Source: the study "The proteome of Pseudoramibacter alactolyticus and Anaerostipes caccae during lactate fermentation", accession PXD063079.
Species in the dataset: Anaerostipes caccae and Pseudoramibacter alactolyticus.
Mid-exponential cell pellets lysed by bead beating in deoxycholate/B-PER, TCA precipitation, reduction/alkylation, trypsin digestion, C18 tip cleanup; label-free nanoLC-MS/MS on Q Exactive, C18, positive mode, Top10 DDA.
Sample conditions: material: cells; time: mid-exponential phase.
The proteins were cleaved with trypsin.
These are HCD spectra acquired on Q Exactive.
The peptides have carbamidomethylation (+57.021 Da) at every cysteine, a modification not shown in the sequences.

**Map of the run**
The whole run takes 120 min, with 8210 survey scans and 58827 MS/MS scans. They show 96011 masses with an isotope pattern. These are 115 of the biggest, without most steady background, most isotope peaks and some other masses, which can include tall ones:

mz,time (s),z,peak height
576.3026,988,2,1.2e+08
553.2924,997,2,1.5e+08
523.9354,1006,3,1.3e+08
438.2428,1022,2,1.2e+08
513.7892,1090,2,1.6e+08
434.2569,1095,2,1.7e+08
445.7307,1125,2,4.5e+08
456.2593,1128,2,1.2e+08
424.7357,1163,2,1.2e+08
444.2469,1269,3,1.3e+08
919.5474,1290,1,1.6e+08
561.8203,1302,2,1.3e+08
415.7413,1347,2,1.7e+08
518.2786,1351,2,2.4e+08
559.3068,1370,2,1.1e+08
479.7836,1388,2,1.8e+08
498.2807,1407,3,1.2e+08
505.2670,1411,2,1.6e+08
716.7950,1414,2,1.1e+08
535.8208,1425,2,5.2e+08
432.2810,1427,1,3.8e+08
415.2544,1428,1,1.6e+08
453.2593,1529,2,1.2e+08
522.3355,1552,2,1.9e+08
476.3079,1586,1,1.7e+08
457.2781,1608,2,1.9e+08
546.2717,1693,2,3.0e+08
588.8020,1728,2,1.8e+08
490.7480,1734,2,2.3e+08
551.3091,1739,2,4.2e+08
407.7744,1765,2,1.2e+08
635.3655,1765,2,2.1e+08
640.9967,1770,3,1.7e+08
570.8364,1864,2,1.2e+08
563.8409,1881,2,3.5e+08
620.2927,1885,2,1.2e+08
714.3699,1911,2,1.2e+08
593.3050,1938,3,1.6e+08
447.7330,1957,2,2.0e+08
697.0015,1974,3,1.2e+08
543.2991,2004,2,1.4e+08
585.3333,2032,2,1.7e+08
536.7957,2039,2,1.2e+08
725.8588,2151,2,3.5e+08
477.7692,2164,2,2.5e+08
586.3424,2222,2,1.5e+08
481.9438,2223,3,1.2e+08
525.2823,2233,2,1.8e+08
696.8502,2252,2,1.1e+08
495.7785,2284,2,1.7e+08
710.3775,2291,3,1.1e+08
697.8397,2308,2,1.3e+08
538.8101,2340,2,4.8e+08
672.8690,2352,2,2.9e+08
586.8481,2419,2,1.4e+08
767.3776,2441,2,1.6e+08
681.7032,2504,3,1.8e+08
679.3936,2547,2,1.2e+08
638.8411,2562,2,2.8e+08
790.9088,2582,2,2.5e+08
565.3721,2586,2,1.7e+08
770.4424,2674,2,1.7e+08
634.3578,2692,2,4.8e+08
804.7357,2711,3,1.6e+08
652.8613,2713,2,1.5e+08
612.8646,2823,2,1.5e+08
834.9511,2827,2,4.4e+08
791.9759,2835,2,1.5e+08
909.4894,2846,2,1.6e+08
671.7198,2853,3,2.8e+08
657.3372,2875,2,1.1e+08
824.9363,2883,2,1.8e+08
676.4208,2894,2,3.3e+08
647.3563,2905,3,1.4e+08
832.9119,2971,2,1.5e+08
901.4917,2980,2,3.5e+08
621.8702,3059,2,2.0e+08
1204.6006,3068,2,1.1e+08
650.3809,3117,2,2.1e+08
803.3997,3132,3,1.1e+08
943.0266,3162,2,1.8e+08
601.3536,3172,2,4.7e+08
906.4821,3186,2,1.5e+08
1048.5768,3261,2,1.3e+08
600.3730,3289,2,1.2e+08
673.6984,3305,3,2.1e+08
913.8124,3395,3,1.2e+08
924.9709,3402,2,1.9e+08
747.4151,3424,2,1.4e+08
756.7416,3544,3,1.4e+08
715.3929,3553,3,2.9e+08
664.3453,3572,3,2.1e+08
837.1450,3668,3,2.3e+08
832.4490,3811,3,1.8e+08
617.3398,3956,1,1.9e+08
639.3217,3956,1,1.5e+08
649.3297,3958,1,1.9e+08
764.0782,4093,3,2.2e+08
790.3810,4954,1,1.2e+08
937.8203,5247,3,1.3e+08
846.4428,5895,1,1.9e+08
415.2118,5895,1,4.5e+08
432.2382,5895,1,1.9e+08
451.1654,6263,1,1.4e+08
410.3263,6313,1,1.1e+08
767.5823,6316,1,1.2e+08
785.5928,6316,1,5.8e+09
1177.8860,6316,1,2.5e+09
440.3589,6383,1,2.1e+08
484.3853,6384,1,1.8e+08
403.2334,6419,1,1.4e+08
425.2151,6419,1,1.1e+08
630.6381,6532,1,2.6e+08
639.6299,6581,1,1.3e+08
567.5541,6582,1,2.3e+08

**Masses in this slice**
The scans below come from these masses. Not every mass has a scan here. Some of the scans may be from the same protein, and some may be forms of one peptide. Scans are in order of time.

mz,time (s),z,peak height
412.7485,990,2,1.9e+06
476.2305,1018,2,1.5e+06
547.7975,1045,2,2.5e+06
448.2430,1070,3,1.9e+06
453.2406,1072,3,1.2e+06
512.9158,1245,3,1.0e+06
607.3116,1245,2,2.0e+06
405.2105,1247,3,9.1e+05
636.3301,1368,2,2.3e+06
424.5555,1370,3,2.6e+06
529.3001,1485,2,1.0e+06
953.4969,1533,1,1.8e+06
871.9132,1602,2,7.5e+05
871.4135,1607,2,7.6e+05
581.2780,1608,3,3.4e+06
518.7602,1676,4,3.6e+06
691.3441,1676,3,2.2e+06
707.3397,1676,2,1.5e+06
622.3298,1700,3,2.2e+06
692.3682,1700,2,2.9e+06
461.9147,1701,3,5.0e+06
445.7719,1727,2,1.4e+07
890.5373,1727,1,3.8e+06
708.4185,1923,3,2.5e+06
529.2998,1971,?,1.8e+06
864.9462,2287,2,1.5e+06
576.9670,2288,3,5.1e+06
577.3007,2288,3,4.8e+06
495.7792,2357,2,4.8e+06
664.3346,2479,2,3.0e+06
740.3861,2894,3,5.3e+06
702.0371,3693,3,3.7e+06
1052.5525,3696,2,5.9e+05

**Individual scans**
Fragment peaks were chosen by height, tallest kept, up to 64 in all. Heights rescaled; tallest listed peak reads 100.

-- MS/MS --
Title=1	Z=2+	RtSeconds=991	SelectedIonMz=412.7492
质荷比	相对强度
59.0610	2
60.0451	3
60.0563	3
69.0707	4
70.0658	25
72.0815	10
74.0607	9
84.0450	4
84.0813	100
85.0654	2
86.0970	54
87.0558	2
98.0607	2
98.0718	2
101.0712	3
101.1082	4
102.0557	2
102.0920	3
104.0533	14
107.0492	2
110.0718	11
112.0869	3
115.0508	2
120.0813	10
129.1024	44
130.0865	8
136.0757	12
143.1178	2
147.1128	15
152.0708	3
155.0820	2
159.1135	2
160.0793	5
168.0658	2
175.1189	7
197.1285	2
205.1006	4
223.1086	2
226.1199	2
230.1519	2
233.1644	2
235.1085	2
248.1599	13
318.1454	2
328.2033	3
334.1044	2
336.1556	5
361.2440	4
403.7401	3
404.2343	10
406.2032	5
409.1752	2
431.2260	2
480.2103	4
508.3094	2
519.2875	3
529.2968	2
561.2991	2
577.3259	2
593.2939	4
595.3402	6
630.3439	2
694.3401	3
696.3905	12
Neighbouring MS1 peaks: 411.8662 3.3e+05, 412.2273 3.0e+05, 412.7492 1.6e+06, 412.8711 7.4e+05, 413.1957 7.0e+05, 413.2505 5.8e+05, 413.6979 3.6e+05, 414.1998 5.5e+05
Peptide: KTSFLTK
Certainty: high, 99%
Assigned peaks: 84.0813 = imm. K-NH3, 86.0970 = imm. L/I, 129.1024 = y1-H2O, 147.1128 = y1, 248.1599 = y2, 696.3905 = y6, 404.2343 = precursor-NH3++, 120.0813 = imm. F, 74.0607 = imm. T, 130.0865 = y1-NH3, 595.3402 = y5, 336.1556 = int. TSF, 361.2440 = y3, 101.1082 = a1, 60.0451 = imm. S, 403.7401 = precursor-H2O++, 230.1519 = b2, 318.1454 = int. TSF-H2O, 577.3259 = b5, 508.3094 = y4
Probably mixed in: MTLAM(ox)DK/2 at m/z 413.20, with 409.1752 = y3, 480.2103 = y4, 593.2939 = y5, 694.3401 = y6

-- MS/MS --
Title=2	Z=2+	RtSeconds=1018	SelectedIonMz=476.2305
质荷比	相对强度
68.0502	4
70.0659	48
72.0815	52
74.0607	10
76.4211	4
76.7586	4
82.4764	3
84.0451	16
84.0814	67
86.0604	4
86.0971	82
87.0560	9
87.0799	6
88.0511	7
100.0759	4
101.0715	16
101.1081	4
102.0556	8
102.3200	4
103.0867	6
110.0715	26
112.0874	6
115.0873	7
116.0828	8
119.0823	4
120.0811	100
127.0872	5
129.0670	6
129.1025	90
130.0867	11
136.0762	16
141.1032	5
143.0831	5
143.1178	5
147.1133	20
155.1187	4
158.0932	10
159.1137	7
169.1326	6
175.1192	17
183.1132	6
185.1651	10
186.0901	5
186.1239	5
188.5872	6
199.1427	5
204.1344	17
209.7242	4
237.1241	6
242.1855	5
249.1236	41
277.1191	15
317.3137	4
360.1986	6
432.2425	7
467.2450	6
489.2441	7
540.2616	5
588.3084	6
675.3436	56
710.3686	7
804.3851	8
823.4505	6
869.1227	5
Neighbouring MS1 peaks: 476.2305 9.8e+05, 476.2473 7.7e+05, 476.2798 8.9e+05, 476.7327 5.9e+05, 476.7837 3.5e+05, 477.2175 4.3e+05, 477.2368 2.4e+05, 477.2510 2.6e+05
Peptide: FESVENAR
Certainty: high, 99%
Assigned peaks: 120.0811 = imm. F, 675.3436 = y6, 72.0815 = imm. V, 249.1236 = a2, 175.1192 = y1, 84.0451 = imm. E-H2O, 277.1191 = b2, 158.0932 = y1-NH3, 87.0560 = imm. N, 804.3851 = y7, 102.0556 = imm. E, 489.2441 = y4, 112.0874 = imm. R-NH3, 360.1986 = y3, 588.3084 = y5

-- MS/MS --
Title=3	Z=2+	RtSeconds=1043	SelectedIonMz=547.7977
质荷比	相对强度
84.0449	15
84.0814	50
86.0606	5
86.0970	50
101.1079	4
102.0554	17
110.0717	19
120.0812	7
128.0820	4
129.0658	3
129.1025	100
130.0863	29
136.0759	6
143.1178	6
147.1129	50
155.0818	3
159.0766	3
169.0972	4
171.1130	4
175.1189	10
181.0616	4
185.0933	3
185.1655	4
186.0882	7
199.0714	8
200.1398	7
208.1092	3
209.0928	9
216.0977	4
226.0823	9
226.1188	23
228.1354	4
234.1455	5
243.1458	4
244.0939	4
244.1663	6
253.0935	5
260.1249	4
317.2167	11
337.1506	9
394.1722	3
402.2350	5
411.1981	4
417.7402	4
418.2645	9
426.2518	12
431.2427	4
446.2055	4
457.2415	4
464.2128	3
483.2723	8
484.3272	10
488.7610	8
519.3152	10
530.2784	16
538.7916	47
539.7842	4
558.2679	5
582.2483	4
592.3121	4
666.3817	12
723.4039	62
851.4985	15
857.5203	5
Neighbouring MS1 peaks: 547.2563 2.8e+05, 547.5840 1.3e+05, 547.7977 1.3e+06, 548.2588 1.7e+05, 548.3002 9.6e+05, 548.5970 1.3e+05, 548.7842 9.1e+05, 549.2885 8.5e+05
Peptide: ENKGFTTGIK
Certainty: high, 99%
Assigned peaks: 129.1025 = y1-H2O, 723.4039 = y7, 86.0970 = imm. L/I, 147.1129 = y1, 84.0814 = imm. K-NH3, 538.7916 = precursor-H2O++, 130.0863 = y1-NH3, 102.0554 = a1, 84.0449 = imm. E-H2O, 851.4985 = y8, 426.2518 = y8++, 666.3817 = y6, 317.2167 = y3, 519.3152 = y5, 418.2645 = y4, 226.0823 = b2-H2O, 483.2723 = y9++, 120.0812 = imm. F, 143.1178 = int. GI-CO, 558.2679 = b5-H2O, 244.0939 = b2, 101.1079 = imm. K, 171.1130 = int. GI, 417.7402 = y8-NH3++, 411.1981 = b4-H2O, 243.1458 = int. NK, 216.0977 = a2, 260.1249 = int. TTG, 159.0766 = int. TG

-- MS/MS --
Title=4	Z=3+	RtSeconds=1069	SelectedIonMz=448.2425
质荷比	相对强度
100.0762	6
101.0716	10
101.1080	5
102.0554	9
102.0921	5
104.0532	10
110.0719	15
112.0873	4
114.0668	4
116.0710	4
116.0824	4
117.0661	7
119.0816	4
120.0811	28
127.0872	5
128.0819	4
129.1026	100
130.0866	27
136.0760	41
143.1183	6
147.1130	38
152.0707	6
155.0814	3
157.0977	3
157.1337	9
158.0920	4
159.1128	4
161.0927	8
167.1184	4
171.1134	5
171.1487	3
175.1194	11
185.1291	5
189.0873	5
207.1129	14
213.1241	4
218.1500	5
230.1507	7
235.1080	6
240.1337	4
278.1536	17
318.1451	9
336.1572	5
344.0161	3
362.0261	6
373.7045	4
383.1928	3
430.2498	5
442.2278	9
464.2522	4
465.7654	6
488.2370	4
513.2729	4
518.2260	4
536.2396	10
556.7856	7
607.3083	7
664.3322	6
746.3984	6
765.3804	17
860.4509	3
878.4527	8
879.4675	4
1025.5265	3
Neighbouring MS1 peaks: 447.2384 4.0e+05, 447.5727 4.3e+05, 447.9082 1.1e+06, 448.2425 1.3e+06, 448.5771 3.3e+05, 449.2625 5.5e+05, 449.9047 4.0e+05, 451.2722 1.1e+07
Peptide: KTSFLTKEEMK via the M+1 peak
Certainty: high, 99%
Assigned peaks: 129.1026 = y1-H2O, 147.1130 = y1, 120.0811 = imm. F, 130.0866 = y1-NH3, 278.1536 = y2, 765.3804 = y6, 536.2396 = y4, 104.0532 = imm. M, 318.1451 = int. TSF-H2O, 102.0554 = imm. E, 442.2278 = precursor-NH3+++, 878.4527 = y7, 230.1507 = b2, 607.3083 = y10++, 556.7856 = y9++, 664.3322 = y5, 336.1572 = int. TSF, 101.1080 = a1, 518.2260 = y4-H2O, 488.2370 = int. TKEE, 464.2522 = b4, 513.2729 = y8++, 213.1241 = b2-NH3, 860.4509 = y7-H2O, 1025.5265 = y8, 383.1928 = y6++

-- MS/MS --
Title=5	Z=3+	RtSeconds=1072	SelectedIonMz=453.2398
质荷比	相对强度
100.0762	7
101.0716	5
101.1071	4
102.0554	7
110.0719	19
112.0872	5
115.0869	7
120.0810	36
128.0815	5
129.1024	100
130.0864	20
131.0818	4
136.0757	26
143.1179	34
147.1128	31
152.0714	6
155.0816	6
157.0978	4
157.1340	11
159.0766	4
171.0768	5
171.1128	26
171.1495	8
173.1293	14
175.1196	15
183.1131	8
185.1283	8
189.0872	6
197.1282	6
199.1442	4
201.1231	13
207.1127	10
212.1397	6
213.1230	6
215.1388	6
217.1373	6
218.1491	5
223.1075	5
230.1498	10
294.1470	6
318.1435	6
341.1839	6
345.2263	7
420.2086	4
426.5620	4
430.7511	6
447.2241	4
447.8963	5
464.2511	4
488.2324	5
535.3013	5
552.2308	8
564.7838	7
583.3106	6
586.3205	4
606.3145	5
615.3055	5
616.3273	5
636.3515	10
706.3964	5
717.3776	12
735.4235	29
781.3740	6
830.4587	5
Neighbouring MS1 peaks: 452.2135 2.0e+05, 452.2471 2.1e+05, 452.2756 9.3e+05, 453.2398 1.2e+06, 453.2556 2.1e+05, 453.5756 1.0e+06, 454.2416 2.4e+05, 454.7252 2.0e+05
Relative to scan 1, this peptide measures about 533.21 Da heavier. Shared peaks include scan 1's b2 and y1. Shifted by that mass: scan 1's y2 to 781.3740 (y6 here).
Peptide: KTSFLTKEEM(ox)K
Certainty: high, 99%
Assigned peaks: 129.1024 = y1-H2O, 120.0810 = imm. F, 147.1128 = y1, 130.0864 = y1-NH3, 717.3776 = y6-CH4SO, 230.1498 = b2, 552.2308 = y4, 102.0554 = imm. E, 564.7838 = y9++, 781.3740 = y6, 294.1470 = y2, 212.1397 = b2-H2O, 583.3106 = y10-CH4SO++, 213.1230 = b2-NH3, 488.2324 = y4-CH4SO, 616.3273 = y5-CH4SO, 615.3055 = y10++, 830.4587 = y7-CH4SO, 447.2241 = b4-NH3, 464.2511 = b4, 101.1071 = a1

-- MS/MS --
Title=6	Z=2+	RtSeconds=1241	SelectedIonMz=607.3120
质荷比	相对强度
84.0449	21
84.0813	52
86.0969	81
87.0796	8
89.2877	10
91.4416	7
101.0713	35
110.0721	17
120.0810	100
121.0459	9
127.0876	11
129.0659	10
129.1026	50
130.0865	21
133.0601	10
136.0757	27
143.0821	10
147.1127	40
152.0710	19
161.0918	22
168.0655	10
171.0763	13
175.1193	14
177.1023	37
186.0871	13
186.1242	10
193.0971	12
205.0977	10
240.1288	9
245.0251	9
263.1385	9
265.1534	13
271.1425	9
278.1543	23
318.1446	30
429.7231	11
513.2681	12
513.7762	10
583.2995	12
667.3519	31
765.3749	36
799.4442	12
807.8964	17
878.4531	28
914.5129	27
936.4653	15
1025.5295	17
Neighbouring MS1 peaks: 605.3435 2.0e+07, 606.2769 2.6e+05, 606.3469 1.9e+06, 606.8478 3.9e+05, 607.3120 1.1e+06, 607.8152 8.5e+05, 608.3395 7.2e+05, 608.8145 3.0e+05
Peptide: TSFLTKEEMK
Certainty: high, 99%
Assigned peaks: 120.0810 = imm. F, 86.0969 = imm. L/I, 84.0813 = imm. K-NH3, 129.1026 = y1-H2O, 147.1127 = y1, 765.3749 = y6, 318.1446 = b3-H2O, 878.4531 = y7, 278.1543 = y2, 161.0918 = a2, 84.0449 = imm. E-H2O, 130.0865 = y1-NH3, 1025.5295 = y8, 936.4653 = b8, 171.0763 = b2-H2O, 513.2681 = y8++

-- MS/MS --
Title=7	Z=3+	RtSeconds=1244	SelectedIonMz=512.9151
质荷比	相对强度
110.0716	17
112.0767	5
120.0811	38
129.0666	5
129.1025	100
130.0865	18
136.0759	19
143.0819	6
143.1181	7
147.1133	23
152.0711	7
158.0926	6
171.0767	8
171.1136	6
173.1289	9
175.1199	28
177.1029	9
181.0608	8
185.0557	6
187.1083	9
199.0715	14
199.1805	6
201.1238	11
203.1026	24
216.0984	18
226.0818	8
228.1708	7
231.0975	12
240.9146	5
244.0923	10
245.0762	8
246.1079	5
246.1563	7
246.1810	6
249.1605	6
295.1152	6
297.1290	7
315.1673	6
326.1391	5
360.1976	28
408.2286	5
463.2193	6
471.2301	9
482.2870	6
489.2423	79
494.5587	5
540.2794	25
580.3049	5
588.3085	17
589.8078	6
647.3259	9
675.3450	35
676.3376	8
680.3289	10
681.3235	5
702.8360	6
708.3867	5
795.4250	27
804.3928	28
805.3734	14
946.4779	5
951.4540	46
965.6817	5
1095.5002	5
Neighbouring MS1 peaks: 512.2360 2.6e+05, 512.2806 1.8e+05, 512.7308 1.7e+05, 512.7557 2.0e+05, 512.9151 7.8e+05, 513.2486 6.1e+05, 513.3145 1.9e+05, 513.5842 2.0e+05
Compared with scan 2, the neutral mass is about 585.28 Da heavier. Recurring here: that scan's y1, y3, y4, y5, y6 and y7.
Peptide: NEDVKFESVENAR
Certainty: high, 99%
Assigned peaks: 489.2423 = y4, 951.4540 = y8, 120.0811 = imm. F, 675.3450 = y6, 804.3928 = y7, 360.1976 = y3, 175.1199 = y1, 540.2794 = y9++, 216.0984 = a2, 588.3085 = y5, 244.0923 = b2, 471.2301 = y4-H2O, 187.1083 = int. SV, 647.3259 = y11++, 226.0818 = b2-H2O, 245.0762 = int. ED, 246.1563 = y2, 228.1708 = int. VK, 463.2193 = int. FESV, 158.0926 = y1-NH3, 589.8078 = y10++, 702.8360 = y12-H2O++

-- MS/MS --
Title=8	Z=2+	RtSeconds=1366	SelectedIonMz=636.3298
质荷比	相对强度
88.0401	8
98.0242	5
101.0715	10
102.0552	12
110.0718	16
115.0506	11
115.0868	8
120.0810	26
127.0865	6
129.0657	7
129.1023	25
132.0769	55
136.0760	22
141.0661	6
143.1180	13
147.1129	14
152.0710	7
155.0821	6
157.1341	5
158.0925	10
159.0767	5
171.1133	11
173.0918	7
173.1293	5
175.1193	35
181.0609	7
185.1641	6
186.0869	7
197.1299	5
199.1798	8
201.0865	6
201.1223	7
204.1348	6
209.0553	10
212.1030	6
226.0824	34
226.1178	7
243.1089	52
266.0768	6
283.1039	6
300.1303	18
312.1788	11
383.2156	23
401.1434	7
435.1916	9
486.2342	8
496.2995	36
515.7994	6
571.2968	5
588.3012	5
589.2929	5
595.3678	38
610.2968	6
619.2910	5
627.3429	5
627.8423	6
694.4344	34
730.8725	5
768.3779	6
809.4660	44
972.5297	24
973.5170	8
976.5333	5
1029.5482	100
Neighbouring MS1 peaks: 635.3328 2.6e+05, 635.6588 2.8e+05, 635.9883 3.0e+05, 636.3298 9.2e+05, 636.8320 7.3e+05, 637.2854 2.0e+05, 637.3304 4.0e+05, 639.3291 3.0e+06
Peptide: NQGYDVVLAHR
Certainty: high, 99%
Assigned peaks: 1029.5482 = y9, 243.1089 = b2, 809.4660 = y7, 595.3678 = y5, 496.2995 = y4, 175.1193 = y1, 694.4344 = y6, 226.0824 = b2-NH3, 972.5297 = y8, 383.2156 = y3, 136.0760 = imm. Y, 300.1303 = b3, 110.0718 = imm. H, 312.1788 = y2, 158.0925 = y1-NH3, 101.0715 = imm. Q, 88.0401 = imm. D, 186.0869 = int. QG, 283.1039 = b3-NH3

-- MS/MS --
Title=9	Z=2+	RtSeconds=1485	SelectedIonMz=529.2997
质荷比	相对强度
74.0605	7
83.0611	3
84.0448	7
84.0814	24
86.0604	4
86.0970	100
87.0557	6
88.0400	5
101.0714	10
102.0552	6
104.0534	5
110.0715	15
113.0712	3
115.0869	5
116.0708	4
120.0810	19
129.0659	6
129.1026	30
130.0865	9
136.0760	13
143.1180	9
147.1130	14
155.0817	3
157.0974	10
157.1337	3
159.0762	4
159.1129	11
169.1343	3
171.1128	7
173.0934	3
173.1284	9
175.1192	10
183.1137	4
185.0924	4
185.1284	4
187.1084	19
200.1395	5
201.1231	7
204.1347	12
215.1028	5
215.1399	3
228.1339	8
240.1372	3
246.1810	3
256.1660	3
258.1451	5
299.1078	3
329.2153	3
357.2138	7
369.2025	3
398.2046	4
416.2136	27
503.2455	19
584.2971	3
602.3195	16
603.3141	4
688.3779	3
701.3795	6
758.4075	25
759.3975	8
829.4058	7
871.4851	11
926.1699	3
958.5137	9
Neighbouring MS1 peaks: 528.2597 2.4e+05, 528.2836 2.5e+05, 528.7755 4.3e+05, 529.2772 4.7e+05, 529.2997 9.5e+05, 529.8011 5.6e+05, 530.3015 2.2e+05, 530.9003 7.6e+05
Peptide: VSLGVVSPN(deam)GK
Certainty: high, 98%
Assigned peaks: 86.0970 = imm. L/I, 129.1026 = y1-H2O, 416.2136 = y4, 758.4075 = y8, 84.0814 = imm. K-NH3, 187.1084 = b2, 503.2455 = y5, 602.3195 = y6, 147.1130 = y1, 204.1347 = y2, 159.1129 = a2, 871.4851 = y9, 157.0974 = int. GV, 958.5137 = y10, 143.1180 = int. LG-CO, 173.1284 = int. SL-CO, 130.0865 = y1-NH3, 171.1128 = int. LG, 201.1231 = int. SL, 357.2138 = b4, 701.3795 = y7, 258.1451 = int. SLG, 398.2046 = y4-H2O, 183.1137 = int. SL-H2O, 185.0924 = int. SP, 256.1660 = int. GVV, 584.2971 = y6-H2O

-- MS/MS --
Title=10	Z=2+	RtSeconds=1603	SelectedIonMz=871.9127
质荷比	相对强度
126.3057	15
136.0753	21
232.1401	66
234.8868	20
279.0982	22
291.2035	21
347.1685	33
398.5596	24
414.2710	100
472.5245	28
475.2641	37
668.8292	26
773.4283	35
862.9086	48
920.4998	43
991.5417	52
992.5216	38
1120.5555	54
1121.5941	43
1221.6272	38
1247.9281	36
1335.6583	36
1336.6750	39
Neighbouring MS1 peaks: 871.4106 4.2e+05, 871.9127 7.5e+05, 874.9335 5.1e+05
Peptide: YDQNTEAFNALKDGR via the M+1 peak
Certainty: fairly high, 90%
Alternative assignments: YDQN(deam)TEAFNALKDGR [very low, 10%]
Deamidation and a 13C precursor both add about 1 Da.
Assigned peaks (first sequence): 232.1401 = y2, 991.5417 = y9, 862.9086 = precursor-NH3++, 920.4998 = y8, 1221.6272 = y11, 475.2641 = y4, 1335.6583 = y12, 773.4283 = y7, 347.1685 = y3, 279.0982 = b2, 136.0753 = imm. Y

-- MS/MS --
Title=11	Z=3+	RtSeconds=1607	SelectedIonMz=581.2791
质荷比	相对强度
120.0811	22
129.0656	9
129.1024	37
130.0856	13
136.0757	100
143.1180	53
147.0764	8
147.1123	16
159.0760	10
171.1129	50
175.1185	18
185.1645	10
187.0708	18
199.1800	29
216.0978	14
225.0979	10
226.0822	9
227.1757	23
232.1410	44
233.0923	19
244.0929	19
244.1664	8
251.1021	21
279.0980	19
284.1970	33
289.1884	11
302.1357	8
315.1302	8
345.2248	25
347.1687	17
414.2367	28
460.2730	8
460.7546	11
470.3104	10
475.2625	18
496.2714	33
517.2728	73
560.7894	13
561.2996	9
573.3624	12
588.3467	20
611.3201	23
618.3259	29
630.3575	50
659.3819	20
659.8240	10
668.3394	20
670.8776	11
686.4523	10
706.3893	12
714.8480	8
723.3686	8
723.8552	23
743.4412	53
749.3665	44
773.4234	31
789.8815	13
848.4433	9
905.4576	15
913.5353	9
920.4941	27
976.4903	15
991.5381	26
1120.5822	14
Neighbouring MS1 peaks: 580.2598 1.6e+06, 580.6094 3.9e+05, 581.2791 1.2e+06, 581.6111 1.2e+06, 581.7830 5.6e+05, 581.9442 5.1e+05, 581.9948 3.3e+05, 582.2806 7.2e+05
Peptide: YDQNTEAFNALKDGR
Certainty: high, 99%
Assigned peaks: 136.0757 = imm. Y, 232.1410 = y2, 496.2714 = y9++, 773.4234 = y7, 414.2367 = int. LKDG, 920.4941 = y8, 991.5381 = y9, 723.8552 = y13-NH3++, 611.3201 = y11++, 120.0811 = imm. F, 251.1021 = a2, 588.3467 = y5, 659.3819 = y6, 668.3394 = y12++, 279.0980 = b2, 475.2625 = y4, 175.1185 = y1, 347.1687 = y3, 1120.5822 = y10, 560.7894 = y10++, 789.8815 = y14++, 460.7546 = y8++, 659.8240 = y12-NH3++, 302.1357 = int. TEA, 723.3686 = y13-H2O++

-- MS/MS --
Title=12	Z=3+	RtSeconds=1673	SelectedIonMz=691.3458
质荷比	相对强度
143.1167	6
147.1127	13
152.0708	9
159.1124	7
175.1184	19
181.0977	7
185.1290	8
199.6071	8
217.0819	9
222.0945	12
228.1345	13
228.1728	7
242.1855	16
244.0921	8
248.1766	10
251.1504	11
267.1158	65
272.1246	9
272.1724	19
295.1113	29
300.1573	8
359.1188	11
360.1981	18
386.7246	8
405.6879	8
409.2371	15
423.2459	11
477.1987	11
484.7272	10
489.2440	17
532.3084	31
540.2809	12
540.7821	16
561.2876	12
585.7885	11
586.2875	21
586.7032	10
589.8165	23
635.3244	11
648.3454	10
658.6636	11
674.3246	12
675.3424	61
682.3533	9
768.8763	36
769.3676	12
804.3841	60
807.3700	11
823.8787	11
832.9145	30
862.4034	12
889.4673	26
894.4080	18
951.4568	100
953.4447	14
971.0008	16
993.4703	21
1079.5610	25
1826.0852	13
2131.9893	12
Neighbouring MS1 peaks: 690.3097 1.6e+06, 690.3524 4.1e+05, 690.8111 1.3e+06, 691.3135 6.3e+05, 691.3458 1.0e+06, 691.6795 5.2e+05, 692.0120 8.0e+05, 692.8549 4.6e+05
Relative to scan 7, the neutral mass is about 535.29 Da heavier. Recurring here: that scan's y1, y3, y4, y6, y7, y8, y9++ and y10++.
Peptide: MYLKNEDVKFESVENAR
Certainty: high, 99%
Assigned peaks: 951.4568 = y8, 267.1158 = a2, 675.3424 = y6, 804.3841 = y7, 768.8763 = y13++, 832.9145 = y14++, 295.1113 = b2, 889.4673 = y15++, 1079.5610 = y9, 589.8165 = y10++, 993.4703 = b8, 175.1184 = y1, 360.1981 = y3, 894.4080 = b7, 489.2440 = y4, 242.1855 = int. LK, 540.7821 = y9++ isotope, 971.0008 = y16++, 540.2809 = y9++, 561.2876 = b9++, 359.1188 = int. NED, 217.0819 = int. ES, 244.0921 = int. NE, 228.1728 = int. VK

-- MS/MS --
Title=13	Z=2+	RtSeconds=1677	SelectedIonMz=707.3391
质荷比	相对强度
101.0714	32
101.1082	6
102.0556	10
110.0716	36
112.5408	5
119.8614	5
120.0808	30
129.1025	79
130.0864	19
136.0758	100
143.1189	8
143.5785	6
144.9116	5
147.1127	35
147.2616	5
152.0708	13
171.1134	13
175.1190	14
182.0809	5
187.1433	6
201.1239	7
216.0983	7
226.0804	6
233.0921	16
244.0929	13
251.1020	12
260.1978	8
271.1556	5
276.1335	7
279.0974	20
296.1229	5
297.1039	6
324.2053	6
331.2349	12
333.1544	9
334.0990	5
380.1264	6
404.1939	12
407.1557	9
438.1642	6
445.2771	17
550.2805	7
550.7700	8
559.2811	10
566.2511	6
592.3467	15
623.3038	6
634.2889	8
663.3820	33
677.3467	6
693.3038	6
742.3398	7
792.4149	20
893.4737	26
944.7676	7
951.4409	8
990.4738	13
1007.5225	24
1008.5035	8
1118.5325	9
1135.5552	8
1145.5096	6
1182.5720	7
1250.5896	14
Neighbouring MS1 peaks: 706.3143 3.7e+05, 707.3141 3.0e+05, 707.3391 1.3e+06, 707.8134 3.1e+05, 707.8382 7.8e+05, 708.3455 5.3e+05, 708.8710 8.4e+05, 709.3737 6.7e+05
Compared with scan 11, the neutral mass is about 328.15 Da lighter. The peaks in common include that scan's b2. Moved by the same mass: that scan's y4 to 147.1127 (y1 here), y5 to 260.1978 (y2 here), y6 to 331.2349 (y3 here), y7 to 445.2771 (y4 here), y8 to 592.3467 (y5 here).
Peptide: YDQNTEAFNALK
Certainty: high, 99%
Assigned peaks: 136.0758 = imm. Y, 129.1025 = y1-H2O, 147.1127 = y1, 663.3820 = y6, 101.0714 = imm. Q, 120.0808 = imm. F, 893.4737 = y8, 1007.5225 = y9, 279.0974 = b2, 792.4149 = y7, 130.0864 = y1-NH3, 445.2771 = y4, 592.3467 = y5, 1250.5896 = y11, 990.4738 = y9-NH3, 244.0929 = int. DQ, 331.2349 = y3, 251.1020 = a2, 404.1939 = int. AFNA, 559.2811 = y10-H2O++, 102.0556 = imm. E, 333.1544 = int. AFN, 407.1557 = b3, 1118.5325 = y10-NH3, 1135.5552 = y10, 260.1978 = y2, 216.0983 = int. NT, 101.1082 = imm. K

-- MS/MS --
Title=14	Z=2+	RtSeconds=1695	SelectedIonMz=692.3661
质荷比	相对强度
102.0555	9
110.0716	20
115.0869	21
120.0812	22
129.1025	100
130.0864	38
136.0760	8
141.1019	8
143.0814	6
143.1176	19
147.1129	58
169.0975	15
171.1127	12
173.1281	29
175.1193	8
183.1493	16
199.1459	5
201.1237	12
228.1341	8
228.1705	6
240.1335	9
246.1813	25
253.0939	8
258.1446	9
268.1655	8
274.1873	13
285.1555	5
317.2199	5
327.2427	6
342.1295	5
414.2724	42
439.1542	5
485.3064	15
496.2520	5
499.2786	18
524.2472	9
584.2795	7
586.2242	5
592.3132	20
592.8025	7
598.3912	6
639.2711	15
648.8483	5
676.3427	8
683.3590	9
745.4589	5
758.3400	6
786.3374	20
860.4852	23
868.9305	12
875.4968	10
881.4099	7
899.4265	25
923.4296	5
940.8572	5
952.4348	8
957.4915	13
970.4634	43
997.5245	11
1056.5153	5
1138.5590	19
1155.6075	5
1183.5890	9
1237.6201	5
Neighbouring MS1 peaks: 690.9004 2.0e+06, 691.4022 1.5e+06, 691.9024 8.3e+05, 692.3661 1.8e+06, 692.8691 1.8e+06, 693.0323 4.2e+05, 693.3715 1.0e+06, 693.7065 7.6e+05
Peptide: SLGEHDFIAPAVK
Certainty: high, 99%
Assigned peaks: 129.1025 = y1-H2O, 147.1129 = y1, 970.4634 = b9, 414.2724 = y4, 130.0864 = y1-NH3, 173.1281 = a2, 246.1813 = y2, 899.4265 = b8, 860.4852 = y8, 120.0812 = imm. F, 786.3374 = b7, 592.3132 = y11++, 110.0716 = imm. H, 143.1176 = int. LG-CO, 1138.5590 = b11, 499.2786 = y9++, 485.3064 = y5, 639.2711 = b6, 169.0975 = int. AP, 201.1237 = b2, 171.1127 = int. LG, 240.1335 = b3-H2O, 683.3590 = precursor-H2O++, 102.0555 = imm. E, 524.2472 = b5, 258.1446 = b3, 253.0939 = int. HD, 268.1655 = int. PAV, 141.1019 = int. AP-CO, 881.4099 = b8-H2O, 598.3912 = y6, 228.1705 = y2-H2O, 439.1542 = int. GEHD, 1237.6201 = b12, 317.2199 = y3, 745.4589 = y7, 496.2520 = a5, 648.8483 = y12++

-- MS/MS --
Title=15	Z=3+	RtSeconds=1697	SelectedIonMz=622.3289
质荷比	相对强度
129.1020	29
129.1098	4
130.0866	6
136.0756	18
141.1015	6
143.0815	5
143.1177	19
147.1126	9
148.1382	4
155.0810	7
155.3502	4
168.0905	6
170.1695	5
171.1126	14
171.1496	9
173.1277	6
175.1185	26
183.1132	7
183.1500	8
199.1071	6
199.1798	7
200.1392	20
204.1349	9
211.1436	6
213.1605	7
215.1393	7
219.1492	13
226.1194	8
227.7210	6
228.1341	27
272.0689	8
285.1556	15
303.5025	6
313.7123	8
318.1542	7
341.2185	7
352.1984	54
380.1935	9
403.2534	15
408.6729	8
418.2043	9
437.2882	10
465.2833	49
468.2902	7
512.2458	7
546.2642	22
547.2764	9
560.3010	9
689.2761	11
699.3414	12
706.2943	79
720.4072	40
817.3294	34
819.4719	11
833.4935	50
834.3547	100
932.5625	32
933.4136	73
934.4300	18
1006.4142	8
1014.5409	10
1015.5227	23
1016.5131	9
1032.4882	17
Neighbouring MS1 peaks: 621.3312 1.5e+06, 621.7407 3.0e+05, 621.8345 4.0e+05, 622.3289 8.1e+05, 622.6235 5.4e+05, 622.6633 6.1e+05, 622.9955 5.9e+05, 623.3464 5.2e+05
Peptide: ITHIPTGIVVQCQNER
Certainty: high, 99%
Assigned peaks: 834.3547 = y6, 706.2943 = y5, 933.4136 = y7, 352.1984 = b3, 833.4935 = b8, 465.2833 = b4, 720.4072 = b7, 817.3294 = y6-NH3, 932.5625 = b9, 228.1341 = int. VQ, 175.1185 = y1, 546.2642 = y4, 200.1392 = int. VQ-CO, 143.1177 = int. GI-CO, 1032.4882 = y8, 171.1126 = int. GI, 689.2761 = y5-NH3, 437.2882 = a4, 418.2043 = y3, 183.1500 = int. IP-CO, 408.6729 = y6-H2O++, 213.1605 = int. IV, 215.1393 = b2, 199.1071 = int. PT, 211.1436 = int. IP

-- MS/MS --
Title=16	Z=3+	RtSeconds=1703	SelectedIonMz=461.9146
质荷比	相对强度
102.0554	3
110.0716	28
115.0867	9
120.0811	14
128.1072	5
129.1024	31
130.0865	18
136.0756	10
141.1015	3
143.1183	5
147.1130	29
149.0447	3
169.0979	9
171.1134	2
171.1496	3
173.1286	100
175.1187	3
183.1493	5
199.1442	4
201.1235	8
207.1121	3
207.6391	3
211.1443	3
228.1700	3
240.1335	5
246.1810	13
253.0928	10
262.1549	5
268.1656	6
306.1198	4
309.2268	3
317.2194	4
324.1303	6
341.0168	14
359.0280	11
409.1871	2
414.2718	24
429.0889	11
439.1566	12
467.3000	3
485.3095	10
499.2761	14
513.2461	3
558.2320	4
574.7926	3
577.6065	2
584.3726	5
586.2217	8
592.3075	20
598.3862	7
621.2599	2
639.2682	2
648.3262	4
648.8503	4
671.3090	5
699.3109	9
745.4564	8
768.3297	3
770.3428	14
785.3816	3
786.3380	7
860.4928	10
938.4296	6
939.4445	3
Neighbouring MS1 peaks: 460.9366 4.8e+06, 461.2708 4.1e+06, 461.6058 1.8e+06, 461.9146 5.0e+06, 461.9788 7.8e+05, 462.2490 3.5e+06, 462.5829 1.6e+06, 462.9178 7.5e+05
Same neutral mass as scan 14, at another charge and at about the same time. The peaks in common include scan 14's y4, y5, y6, y7, y8, y9++, y11++ and y12++.
Peptide: SLGEHDFIAPAVK
Certainty: high, 99%
Assigned peaks: 173.1286 = a2, 129.1024 = y1-H2O, 147.1130 = y1, 110.0716 = imm. H, 414.2718 = y4, 592.3075 = y11++, 130.0865 = y1-NH3, 499.2761 = y9++, 120.0811 = imm. F, 246.1810 = y2, 439.1566 = int. GEHD, 485.3095 = y5, 860.4928 = y8, 253.0928 = int. HD, 169.0979 = int. AP, 201.1235 = b2, 745.4564 = y7, 786.3380 = b7, 598.3862 = y6, 324.1303 = int. GEH, 268.1656 = int. PAV, 143.1183 = int. LG-CO, 240.1335 = b3-H2O, 306.1198 = int. GEH-H2O, 317.2194 = y3, 648.8503 = y12++, 102.0554 = imm. E, 141.1015 = int. AP-CO, 513.2461 = int. HDFI, 228.1700 = y2-H2O, 207.6391 = y4++, 768.3297 = b7-H2O, 639.2682 = b6, 171.1134 = int. LG, 621.2599 = b6-H2O

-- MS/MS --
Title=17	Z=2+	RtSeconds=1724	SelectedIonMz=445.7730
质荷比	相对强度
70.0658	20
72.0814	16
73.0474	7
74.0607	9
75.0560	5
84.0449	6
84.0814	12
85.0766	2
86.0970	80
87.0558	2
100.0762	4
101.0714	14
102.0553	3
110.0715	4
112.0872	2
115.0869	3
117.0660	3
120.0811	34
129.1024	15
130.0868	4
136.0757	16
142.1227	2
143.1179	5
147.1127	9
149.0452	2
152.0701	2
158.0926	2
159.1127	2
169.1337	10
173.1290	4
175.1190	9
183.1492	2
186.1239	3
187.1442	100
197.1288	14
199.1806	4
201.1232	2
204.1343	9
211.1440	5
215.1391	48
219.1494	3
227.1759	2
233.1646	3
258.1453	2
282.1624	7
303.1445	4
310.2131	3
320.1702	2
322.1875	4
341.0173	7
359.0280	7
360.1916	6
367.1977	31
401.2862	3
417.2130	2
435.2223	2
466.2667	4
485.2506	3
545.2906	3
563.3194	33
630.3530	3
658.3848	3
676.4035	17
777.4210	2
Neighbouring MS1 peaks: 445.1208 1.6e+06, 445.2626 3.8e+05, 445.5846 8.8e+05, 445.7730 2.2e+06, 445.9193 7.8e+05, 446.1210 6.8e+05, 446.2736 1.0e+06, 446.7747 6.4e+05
Peptide: TLLPVYGK
Certainty: high, 99%
Assigned peaks: 187.1442 = a2, 86.0970 = imm. L/I, 215.1391 = b2, 563.3194 = y5, 367.1977 = y3, 70.0658 = imm. P, 676.4035 = y6, 72.0814 = imm. V, 136.0757 = imm. Y, 129.1024 = y1-H2O, 197.1288 = b2-H2O, 84.0814 = imm. K-NH3, 74.0607 = a1, 204.1343 = y2, 147.1127 = y1, 282.1624 = y5++, 360.1916 = int. PVY, 211.1440 = int. LP, 466.2667 = y4, 199.1806 = int. LL-CO, 130.0868 = y1-NH3, 310.2131 = b3-H2O, 186.1239 = y2-H2O, 417.2130 = int. PVYG, 183.1492 = int. LP-CO, 227.1759 = int. LL

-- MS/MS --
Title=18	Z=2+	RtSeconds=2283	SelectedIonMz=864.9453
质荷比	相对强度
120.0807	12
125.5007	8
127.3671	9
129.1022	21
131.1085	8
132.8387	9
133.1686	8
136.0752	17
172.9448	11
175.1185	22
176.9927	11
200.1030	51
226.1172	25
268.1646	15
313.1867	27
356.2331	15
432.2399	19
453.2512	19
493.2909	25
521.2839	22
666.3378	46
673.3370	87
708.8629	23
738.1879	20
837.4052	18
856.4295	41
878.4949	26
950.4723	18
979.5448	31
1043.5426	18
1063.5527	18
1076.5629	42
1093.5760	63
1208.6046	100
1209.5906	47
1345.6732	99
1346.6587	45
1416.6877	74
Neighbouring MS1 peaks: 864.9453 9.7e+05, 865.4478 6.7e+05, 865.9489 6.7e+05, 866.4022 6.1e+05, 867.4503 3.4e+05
Peptide: GAALAHDNTLVYAWAR
Certainty: high, 99%
Assigned peaks: 1208.6046 = y10, 1345.6732 = y11, 673.3370 = y11++, 1416.6877 = y12, 1093.5760 = y9, 200.1030 = b3, 1209.5906 = b12-NH3, 666.3378 = y5, 1076.5629 = y9-NH3, 856.4295 = precursor-NH3++, 979.5448 = y8, 313.1867 = b4, 878.4949 = y7, 493.2909 = a6, 708.8629 = y12++, 175.1185 = y1, 521.2839 = b6, 432.2399 = y3, 1063.5527 = b11, 136.0752 = imm. Y

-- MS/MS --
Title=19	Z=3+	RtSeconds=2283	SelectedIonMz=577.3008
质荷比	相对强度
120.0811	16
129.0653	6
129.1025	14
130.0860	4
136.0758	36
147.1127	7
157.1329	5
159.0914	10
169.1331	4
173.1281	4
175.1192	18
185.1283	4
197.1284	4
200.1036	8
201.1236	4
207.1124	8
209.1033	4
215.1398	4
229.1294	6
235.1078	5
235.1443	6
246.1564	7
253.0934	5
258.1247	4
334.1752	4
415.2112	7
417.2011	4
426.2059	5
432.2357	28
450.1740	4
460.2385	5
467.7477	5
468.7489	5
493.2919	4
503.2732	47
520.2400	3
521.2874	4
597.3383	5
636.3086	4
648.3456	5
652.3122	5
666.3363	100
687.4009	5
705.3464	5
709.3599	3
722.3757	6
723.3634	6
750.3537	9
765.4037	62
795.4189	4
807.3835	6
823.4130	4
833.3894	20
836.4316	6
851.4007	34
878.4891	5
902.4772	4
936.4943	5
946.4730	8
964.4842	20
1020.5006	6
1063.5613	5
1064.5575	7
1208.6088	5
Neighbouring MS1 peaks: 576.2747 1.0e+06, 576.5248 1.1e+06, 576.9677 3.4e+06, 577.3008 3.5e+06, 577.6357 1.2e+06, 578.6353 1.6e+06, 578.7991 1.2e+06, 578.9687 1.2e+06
Peptide: GAALAHDNTLVYAWAR via the M+1 peak
Certainty: high, 99%
Assigned peaks: 666.3363 = y5, 765.4037 = y6, 503.2732 = y4, 136.0758 = imm. Y, 851.4007 = b9, 432.2357 = y3, 833.3894 = b9-H2O, 964.4842 = b10, 175.1192 = y1, 159.0914 = imm. W, 750.3537 = b8, 946.4730 = b10-H2O, 200.1036 = b3, 207.1124 = int. YA-CO, 1064.5575 = b11 isotope, 246.1564 = y2, 415.2112 = y3-NH3, 836.4316 = y15++, 129.0653 = b2, 229.1294 = y2-NH3, 878.4891 = y7, 157.1329 = int. AL-CO, 426.2059 = b9++, 235.1078 = int. YA, 253.0934 = int. HD, 1063.5613 = b11, 1208.6088 = y10, 936.4943 = a10, 197.1284 = int. TL-H2O, 521.2874 = b6, 185.1283 = int. AL, 209.1033 = int. AH, 334.1752 = int. VYA, 493.2919 = a6, 258.1247 = int. AW, 215.1398 = int. TL, 417.2011 = b9-H2O++, 636.3086 = b7

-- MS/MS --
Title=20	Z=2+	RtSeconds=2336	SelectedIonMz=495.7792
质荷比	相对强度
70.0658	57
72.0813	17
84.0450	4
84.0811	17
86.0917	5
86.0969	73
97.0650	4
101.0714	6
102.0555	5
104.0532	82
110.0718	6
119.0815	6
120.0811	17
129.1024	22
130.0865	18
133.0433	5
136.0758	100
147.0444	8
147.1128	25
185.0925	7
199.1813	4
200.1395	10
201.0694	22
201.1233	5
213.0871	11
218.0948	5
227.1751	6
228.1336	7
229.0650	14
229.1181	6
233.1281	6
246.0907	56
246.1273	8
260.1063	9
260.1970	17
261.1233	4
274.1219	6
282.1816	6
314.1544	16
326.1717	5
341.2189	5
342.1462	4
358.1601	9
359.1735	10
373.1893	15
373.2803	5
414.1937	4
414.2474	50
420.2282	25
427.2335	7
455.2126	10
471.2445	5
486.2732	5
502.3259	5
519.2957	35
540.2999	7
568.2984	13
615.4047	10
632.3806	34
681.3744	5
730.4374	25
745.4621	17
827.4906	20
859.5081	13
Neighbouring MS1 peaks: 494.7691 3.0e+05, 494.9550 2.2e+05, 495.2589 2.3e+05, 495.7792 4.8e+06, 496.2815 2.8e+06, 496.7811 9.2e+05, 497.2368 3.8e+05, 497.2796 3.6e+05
Peptide: YPDIELLK
Certainty: high, 99%
Assigned peaks: 136.0758 = imm. Y, 86.0969 = imm. L/I, 70.0658 = imm. P, 414.2474 = y7++, 730.4374 = y6, 147.1128 = y1, 129.1024 = y1-H2O, 827.4906 = y7, 130.0865 = y1-NH3, 260.1970 = y2, 84.0811 = imm. K-NH3, 568.2984 = int. PDIEL, 455.2126 = int. PDIE, 615.4047 = y5, 358.1601 = int. DIE, 233.1281 = a2, 326.1717 = int. PDI, 373.2803 = y3, 502.3259 = y4, 102.0555 = imm. E, 471.2445 = int. DIEL, 84.0450 = imm. E-H2O, 261.1233 = b2

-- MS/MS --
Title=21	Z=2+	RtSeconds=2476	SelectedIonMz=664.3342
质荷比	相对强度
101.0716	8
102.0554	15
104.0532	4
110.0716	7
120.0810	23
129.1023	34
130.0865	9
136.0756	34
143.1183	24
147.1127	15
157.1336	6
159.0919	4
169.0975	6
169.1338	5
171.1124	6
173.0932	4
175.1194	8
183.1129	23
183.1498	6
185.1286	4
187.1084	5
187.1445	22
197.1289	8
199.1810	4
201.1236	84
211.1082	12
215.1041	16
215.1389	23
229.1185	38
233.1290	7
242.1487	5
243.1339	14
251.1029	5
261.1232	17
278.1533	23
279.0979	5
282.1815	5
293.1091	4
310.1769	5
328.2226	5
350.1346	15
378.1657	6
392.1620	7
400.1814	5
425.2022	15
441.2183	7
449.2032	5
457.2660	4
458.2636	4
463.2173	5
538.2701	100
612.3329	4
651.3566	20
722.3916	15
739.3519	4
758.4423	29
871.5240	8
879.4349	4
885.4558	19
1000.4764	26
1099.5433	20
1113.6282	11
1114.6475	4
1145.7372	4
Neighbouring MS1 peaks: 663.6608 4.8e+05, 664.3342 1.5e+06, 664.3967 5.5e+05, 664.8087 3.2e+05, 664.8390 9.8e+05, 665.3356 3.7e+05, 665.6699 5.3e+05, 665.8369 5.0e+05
Peptide: EVVDYALPYMK
Certainty: high, 99%
Assigned peaks: 538.2701 = y4, 201.1236 = a2, 229.1185 = b2, 129.1023 = y1-H2O, 136.0756 = imm. Y, 1000.4764 = y8, 278.1533 = y2, 1099.5433 = y9, 651.3566 = y5, 885.4558 = y7, 261.1232 = y2-NH3, 215.1041 = int. VD, 722.3916 = y6, 350.1346 = int. DYA, 425.2022 = b4-H2O, 147.1127 = y1, 102.0554 = a1, 211.1082 = b2-H2O, 130.0865 = y1-NH3, 441.2183 = y3, 392.1620 = int. PYM, 378.1657 = int. VDY, 157.1336 = int. AL-CO, 463.2173 = int. DYAL, 279.0979 = int. DY, 187.1084 = int. VD-CO, 251.1029 = int. DY-CO, 310.1769 = b3-H2O, 282.1815 = int. ALP, 449.2032 = int. VDYA, 104.0532 = imm. M, 185.1286 = int. AL

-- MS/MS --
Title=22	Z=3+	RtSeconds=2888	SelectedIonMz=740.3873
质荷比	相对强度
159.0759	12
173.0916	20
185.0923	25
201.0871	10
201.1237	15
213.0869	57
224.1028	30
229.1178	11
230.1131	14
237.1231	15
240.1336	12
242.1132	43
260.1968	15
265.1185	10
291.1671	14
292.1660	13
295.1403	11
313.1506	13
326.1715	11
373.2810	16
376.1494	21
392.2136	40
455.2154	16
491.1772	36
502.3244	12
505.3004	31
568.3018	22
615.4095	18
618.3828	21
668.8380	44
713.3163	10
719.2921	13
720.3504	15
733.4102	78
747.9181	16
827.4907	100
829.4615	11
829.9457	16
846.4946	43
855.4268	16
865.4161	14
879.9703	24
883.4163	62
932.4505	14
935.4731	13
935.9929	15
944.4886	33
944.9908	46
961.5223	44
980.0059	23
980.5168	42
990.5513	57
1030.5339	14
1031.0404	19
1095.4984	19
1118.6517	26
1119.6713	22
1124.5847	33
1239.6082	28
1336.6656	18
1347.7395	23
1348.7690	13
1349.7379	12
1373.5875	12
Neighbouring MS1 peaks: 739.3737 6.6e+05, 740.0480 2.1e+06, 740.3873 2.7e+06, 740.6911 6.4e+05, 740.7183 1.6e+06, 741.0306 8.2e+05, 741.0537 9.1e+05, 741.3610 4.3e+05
Peptide: GTTAETYFTQKYPDIELLK via the M+1 peak
Certainty: high, 99%
Assigned peaks: 827.4907 = y7, 990.5513 = y8, 944.9908 = y15++ isotope, 242.1132 = b3-H2O, 944.4886 = y15++, 1118.6517 = y9, 879.9703 = y14++, 1347.7395 = y11, 980.0059 = y16++, 568.3018 = int. PDIEL, 376.1494 = int. YPD, 1031.0404 = y17++ isotope, 615.4095 = y5, 747.9181 = y12++, 455.2154 = int. PDIE, 373.2810 = y3, 935.9929 = y15-NH3++, 260.1968 = y2, 1030.5339 = y17++, 313.1506 = b4-H2O, 935.4731 = y15-H2O++, 159.0759 = b2, 502.3244 = y4, 326.1715 = int. PDI, 829.4615 = y13++

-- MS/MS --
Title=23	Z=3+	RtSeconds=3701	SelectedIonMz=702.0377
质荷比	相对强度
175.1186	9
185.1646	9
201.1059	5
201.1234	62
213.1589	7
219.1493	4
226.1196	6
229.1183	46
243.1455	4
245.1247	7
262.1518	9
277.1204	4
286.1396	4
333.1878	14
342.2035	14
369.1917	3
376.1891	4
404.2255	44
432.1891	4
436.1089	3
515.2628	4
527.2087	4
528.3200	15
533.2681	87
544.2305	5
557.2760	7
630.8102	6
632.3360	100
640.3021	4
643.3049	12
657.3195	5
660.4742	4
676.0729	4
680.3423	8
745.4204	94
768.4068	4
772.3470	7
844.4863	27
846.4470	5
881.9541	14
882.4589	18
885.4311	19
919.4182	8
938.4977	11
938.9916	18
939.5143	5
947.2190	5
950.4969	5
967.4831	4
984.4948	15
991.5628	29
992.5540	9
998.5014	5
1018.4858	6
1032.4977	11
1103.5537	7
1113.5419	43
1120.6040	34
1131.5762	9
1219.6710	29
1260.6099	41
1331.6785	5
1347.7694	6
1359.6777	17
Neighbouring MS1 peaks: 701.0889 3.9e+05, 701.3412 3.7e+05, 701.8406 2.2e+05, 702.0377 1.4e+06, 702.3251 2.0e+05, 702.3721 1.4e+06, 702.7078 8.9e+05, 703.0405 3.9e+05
Peptide: DLLGDENKVEFVLVEAASR
Certainty: high, 99%
Assigned peaks: 632.3360 = y6, 745.4204 = y7, 533.2681 = y5, 201.1234 = a2, 229.1183 = b2, 404.2255 = y4, 1113.5419 = b10, 1260.6099 = b11, 1120.6040 = y10, 991.5628 = y9, 1219.6710 = y11, 844.4863 = y8, 885.4311 = b8, 938.9916 = y17++ isotope, 882.4589 = y16++ isotope, 1359.6777 = b12, 984.4948 = b9, 333.1878 = y3, 342.2035 = b3, 881.9541 = y16++, 938.4977 = y17++, 175.1186 = y1, 262.1518 = y2, 185.1646 = int. VL-CO, 680.3423 = b12++, 557.2760 = b10++, 245.1247 = y2-NH3, 213.1589 = int. VL, 1347.7694 = y12, 630.8102 = b11++, 1331.6785 = a12, 286.1396 = int. LGD, 515.2628 = y5-H2O, 967.4831 = b9-NH3, 376.1891 = int. VEF, 277.1204 = int. EF, 243.1455 = int. NK

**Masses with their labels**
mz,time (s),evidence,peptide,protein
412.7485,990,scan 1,KTSFLTK,Cupin domain protein (B0MH58)
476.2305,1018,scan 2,FESVENAR,Cupin domain protein (B0MH58)
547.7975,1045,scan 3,ENKGFTTGIK,"ABC transporter, substrate-binding protein, family 3 (B0MHE0)"
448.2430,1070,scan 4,KTSFLTKEEMK via the M+1 peak,Cupin domain protein (B0MH58)
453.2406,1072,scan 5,KTSFLTKEEM(ox)K,Cupin domain protein (B0MH58)
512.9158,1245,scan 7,NEDVKFESVENAR,Cupin domain protein (B0MH58)
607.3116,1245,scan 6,TSFLTKEEMK,Cupin domain protein (B0MH58)
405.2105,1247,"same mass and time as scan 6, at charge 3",TSFLTKEEMK,Cupin domain protein (B0MH58)
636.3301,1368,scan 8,NQGYDVVLAHR,"ABC transporter, substrate-binding protein, family 3 (B0MHE0)"
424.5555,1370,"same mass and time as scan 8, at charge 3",NQGYDVVLAHR,"ABC transporter, substrate-binding protein, family 3 (B0MHE0)"
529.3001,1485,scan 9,VSLGVVSPN(deam)GK,"ABC transporter, substrate-binding protein, family 3 (B0MHE0)"
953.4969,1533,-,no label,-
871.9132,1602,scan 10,YDQNTEAFNALKDGR via the M+1 peak,"ABC transporter, substrate-binding protein, family 3 (B0MHE0)"
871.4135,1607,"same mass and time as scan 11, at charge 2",YDQNTEAFNALKDGR,"ABC transporter, substrate-binding protein, family 3 (B0MHE0)"
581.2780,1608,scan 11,YDQNTEAFNALKDGR,"ABC transporter, substrate-binding protein, family 3 (B0MHE0)"
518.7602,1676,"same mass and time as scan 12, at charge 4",MYLKNEDVKFESVENAR,Cupin domain protein (B0MH58)
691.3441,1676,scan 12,MYLKNEDVKFESVENAR,Cupin domain protein (B0MH58)
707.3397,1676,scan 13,YDQNTEAFNALK,"ABC transporter, substrate-binding protein, family 3 (B0MHE0)"
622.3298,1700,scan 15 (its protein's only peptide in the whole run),ITHIPTGIVVQCQNER,prfB (rests on one peptide)
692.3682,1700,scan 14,SLGEHDFIAPAVK,"ABC transporter, substrate-binding protein, family 3 (B0MHE0)"
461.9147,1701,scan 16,SLGEHDFIAPAVK,"ABC transporter, substrate-binding protein, family 3 (B0MHE0)"
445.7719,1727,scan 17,TLLPVYGK,"ABC transporter, substrate-binding protein, family 3 (B0MHE0)"
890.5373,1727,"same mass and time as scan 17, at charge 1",TLLPVYGK,"ABC transporter, substrate-binding protein, family 3 (B0MHE0)"
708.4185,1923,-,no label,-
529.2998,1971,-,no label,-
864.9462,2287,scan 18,GAALAHDNTLVYAWAR,"ABC transporter, substrate-binding protein, family 3 (B0MHE0)"
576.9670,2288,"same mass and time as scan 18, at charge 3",GAALAHDNTLVYAWAR,"ABC transporter, substrate-binding protein, family 3 (B0MHE0)"
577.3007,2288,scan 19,GAALAHDNTLVYAWAR via the M+1 peak,"ABC transporter, substrate-binding protein, family 3 (B0MHE0)"
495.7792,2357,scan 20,YPDIELLK,"ABC transporter, substrate-binding protein, family 3 (B0MHE0)"
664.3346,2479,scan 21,EVVDYALPYMK,"ABC transporter, substrate-binding protein, family 3 (B0MHE0)"
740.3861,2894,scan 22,GTTAETYFTQKYPDIELLK via the M+1 peak,"ABC transporter, substrate-binding protein, family 3 (B0MHE0)"
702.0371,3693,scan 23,DLLGDENKVEFVLVEAASR,"ABC transporter, substrate-binding protein, family 3 (B0MHE0)"
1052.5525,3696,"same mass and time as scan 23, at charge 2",DLLGDENKVEFVLVEAASR,"ABC transporter, substrate-binding protein, family 3 (B0MHE0)"

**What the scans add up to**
- Scans 1, 2, 4, 5, 6, 7 and 12: 6 peptides of Cupin domain protein (ANACAC_02820, B0MH58, Anaerostipes caccae). These scans cover residues 1-17 and 25-35 of its 116 residues.
- Scans 3, 8, 9, 10, 11, 13, 14, 16, 17, 18, 19, 20, 21, 22 and 23: 12 peptides of ABC transporter, substrate-binding protein, family 3 (ANACAC_02902, B0MHE0, Anaerostipes caccae). These scans cover residues 67-77, 81-99, 123-144, 162-234 and 264-271 of its 289 residues.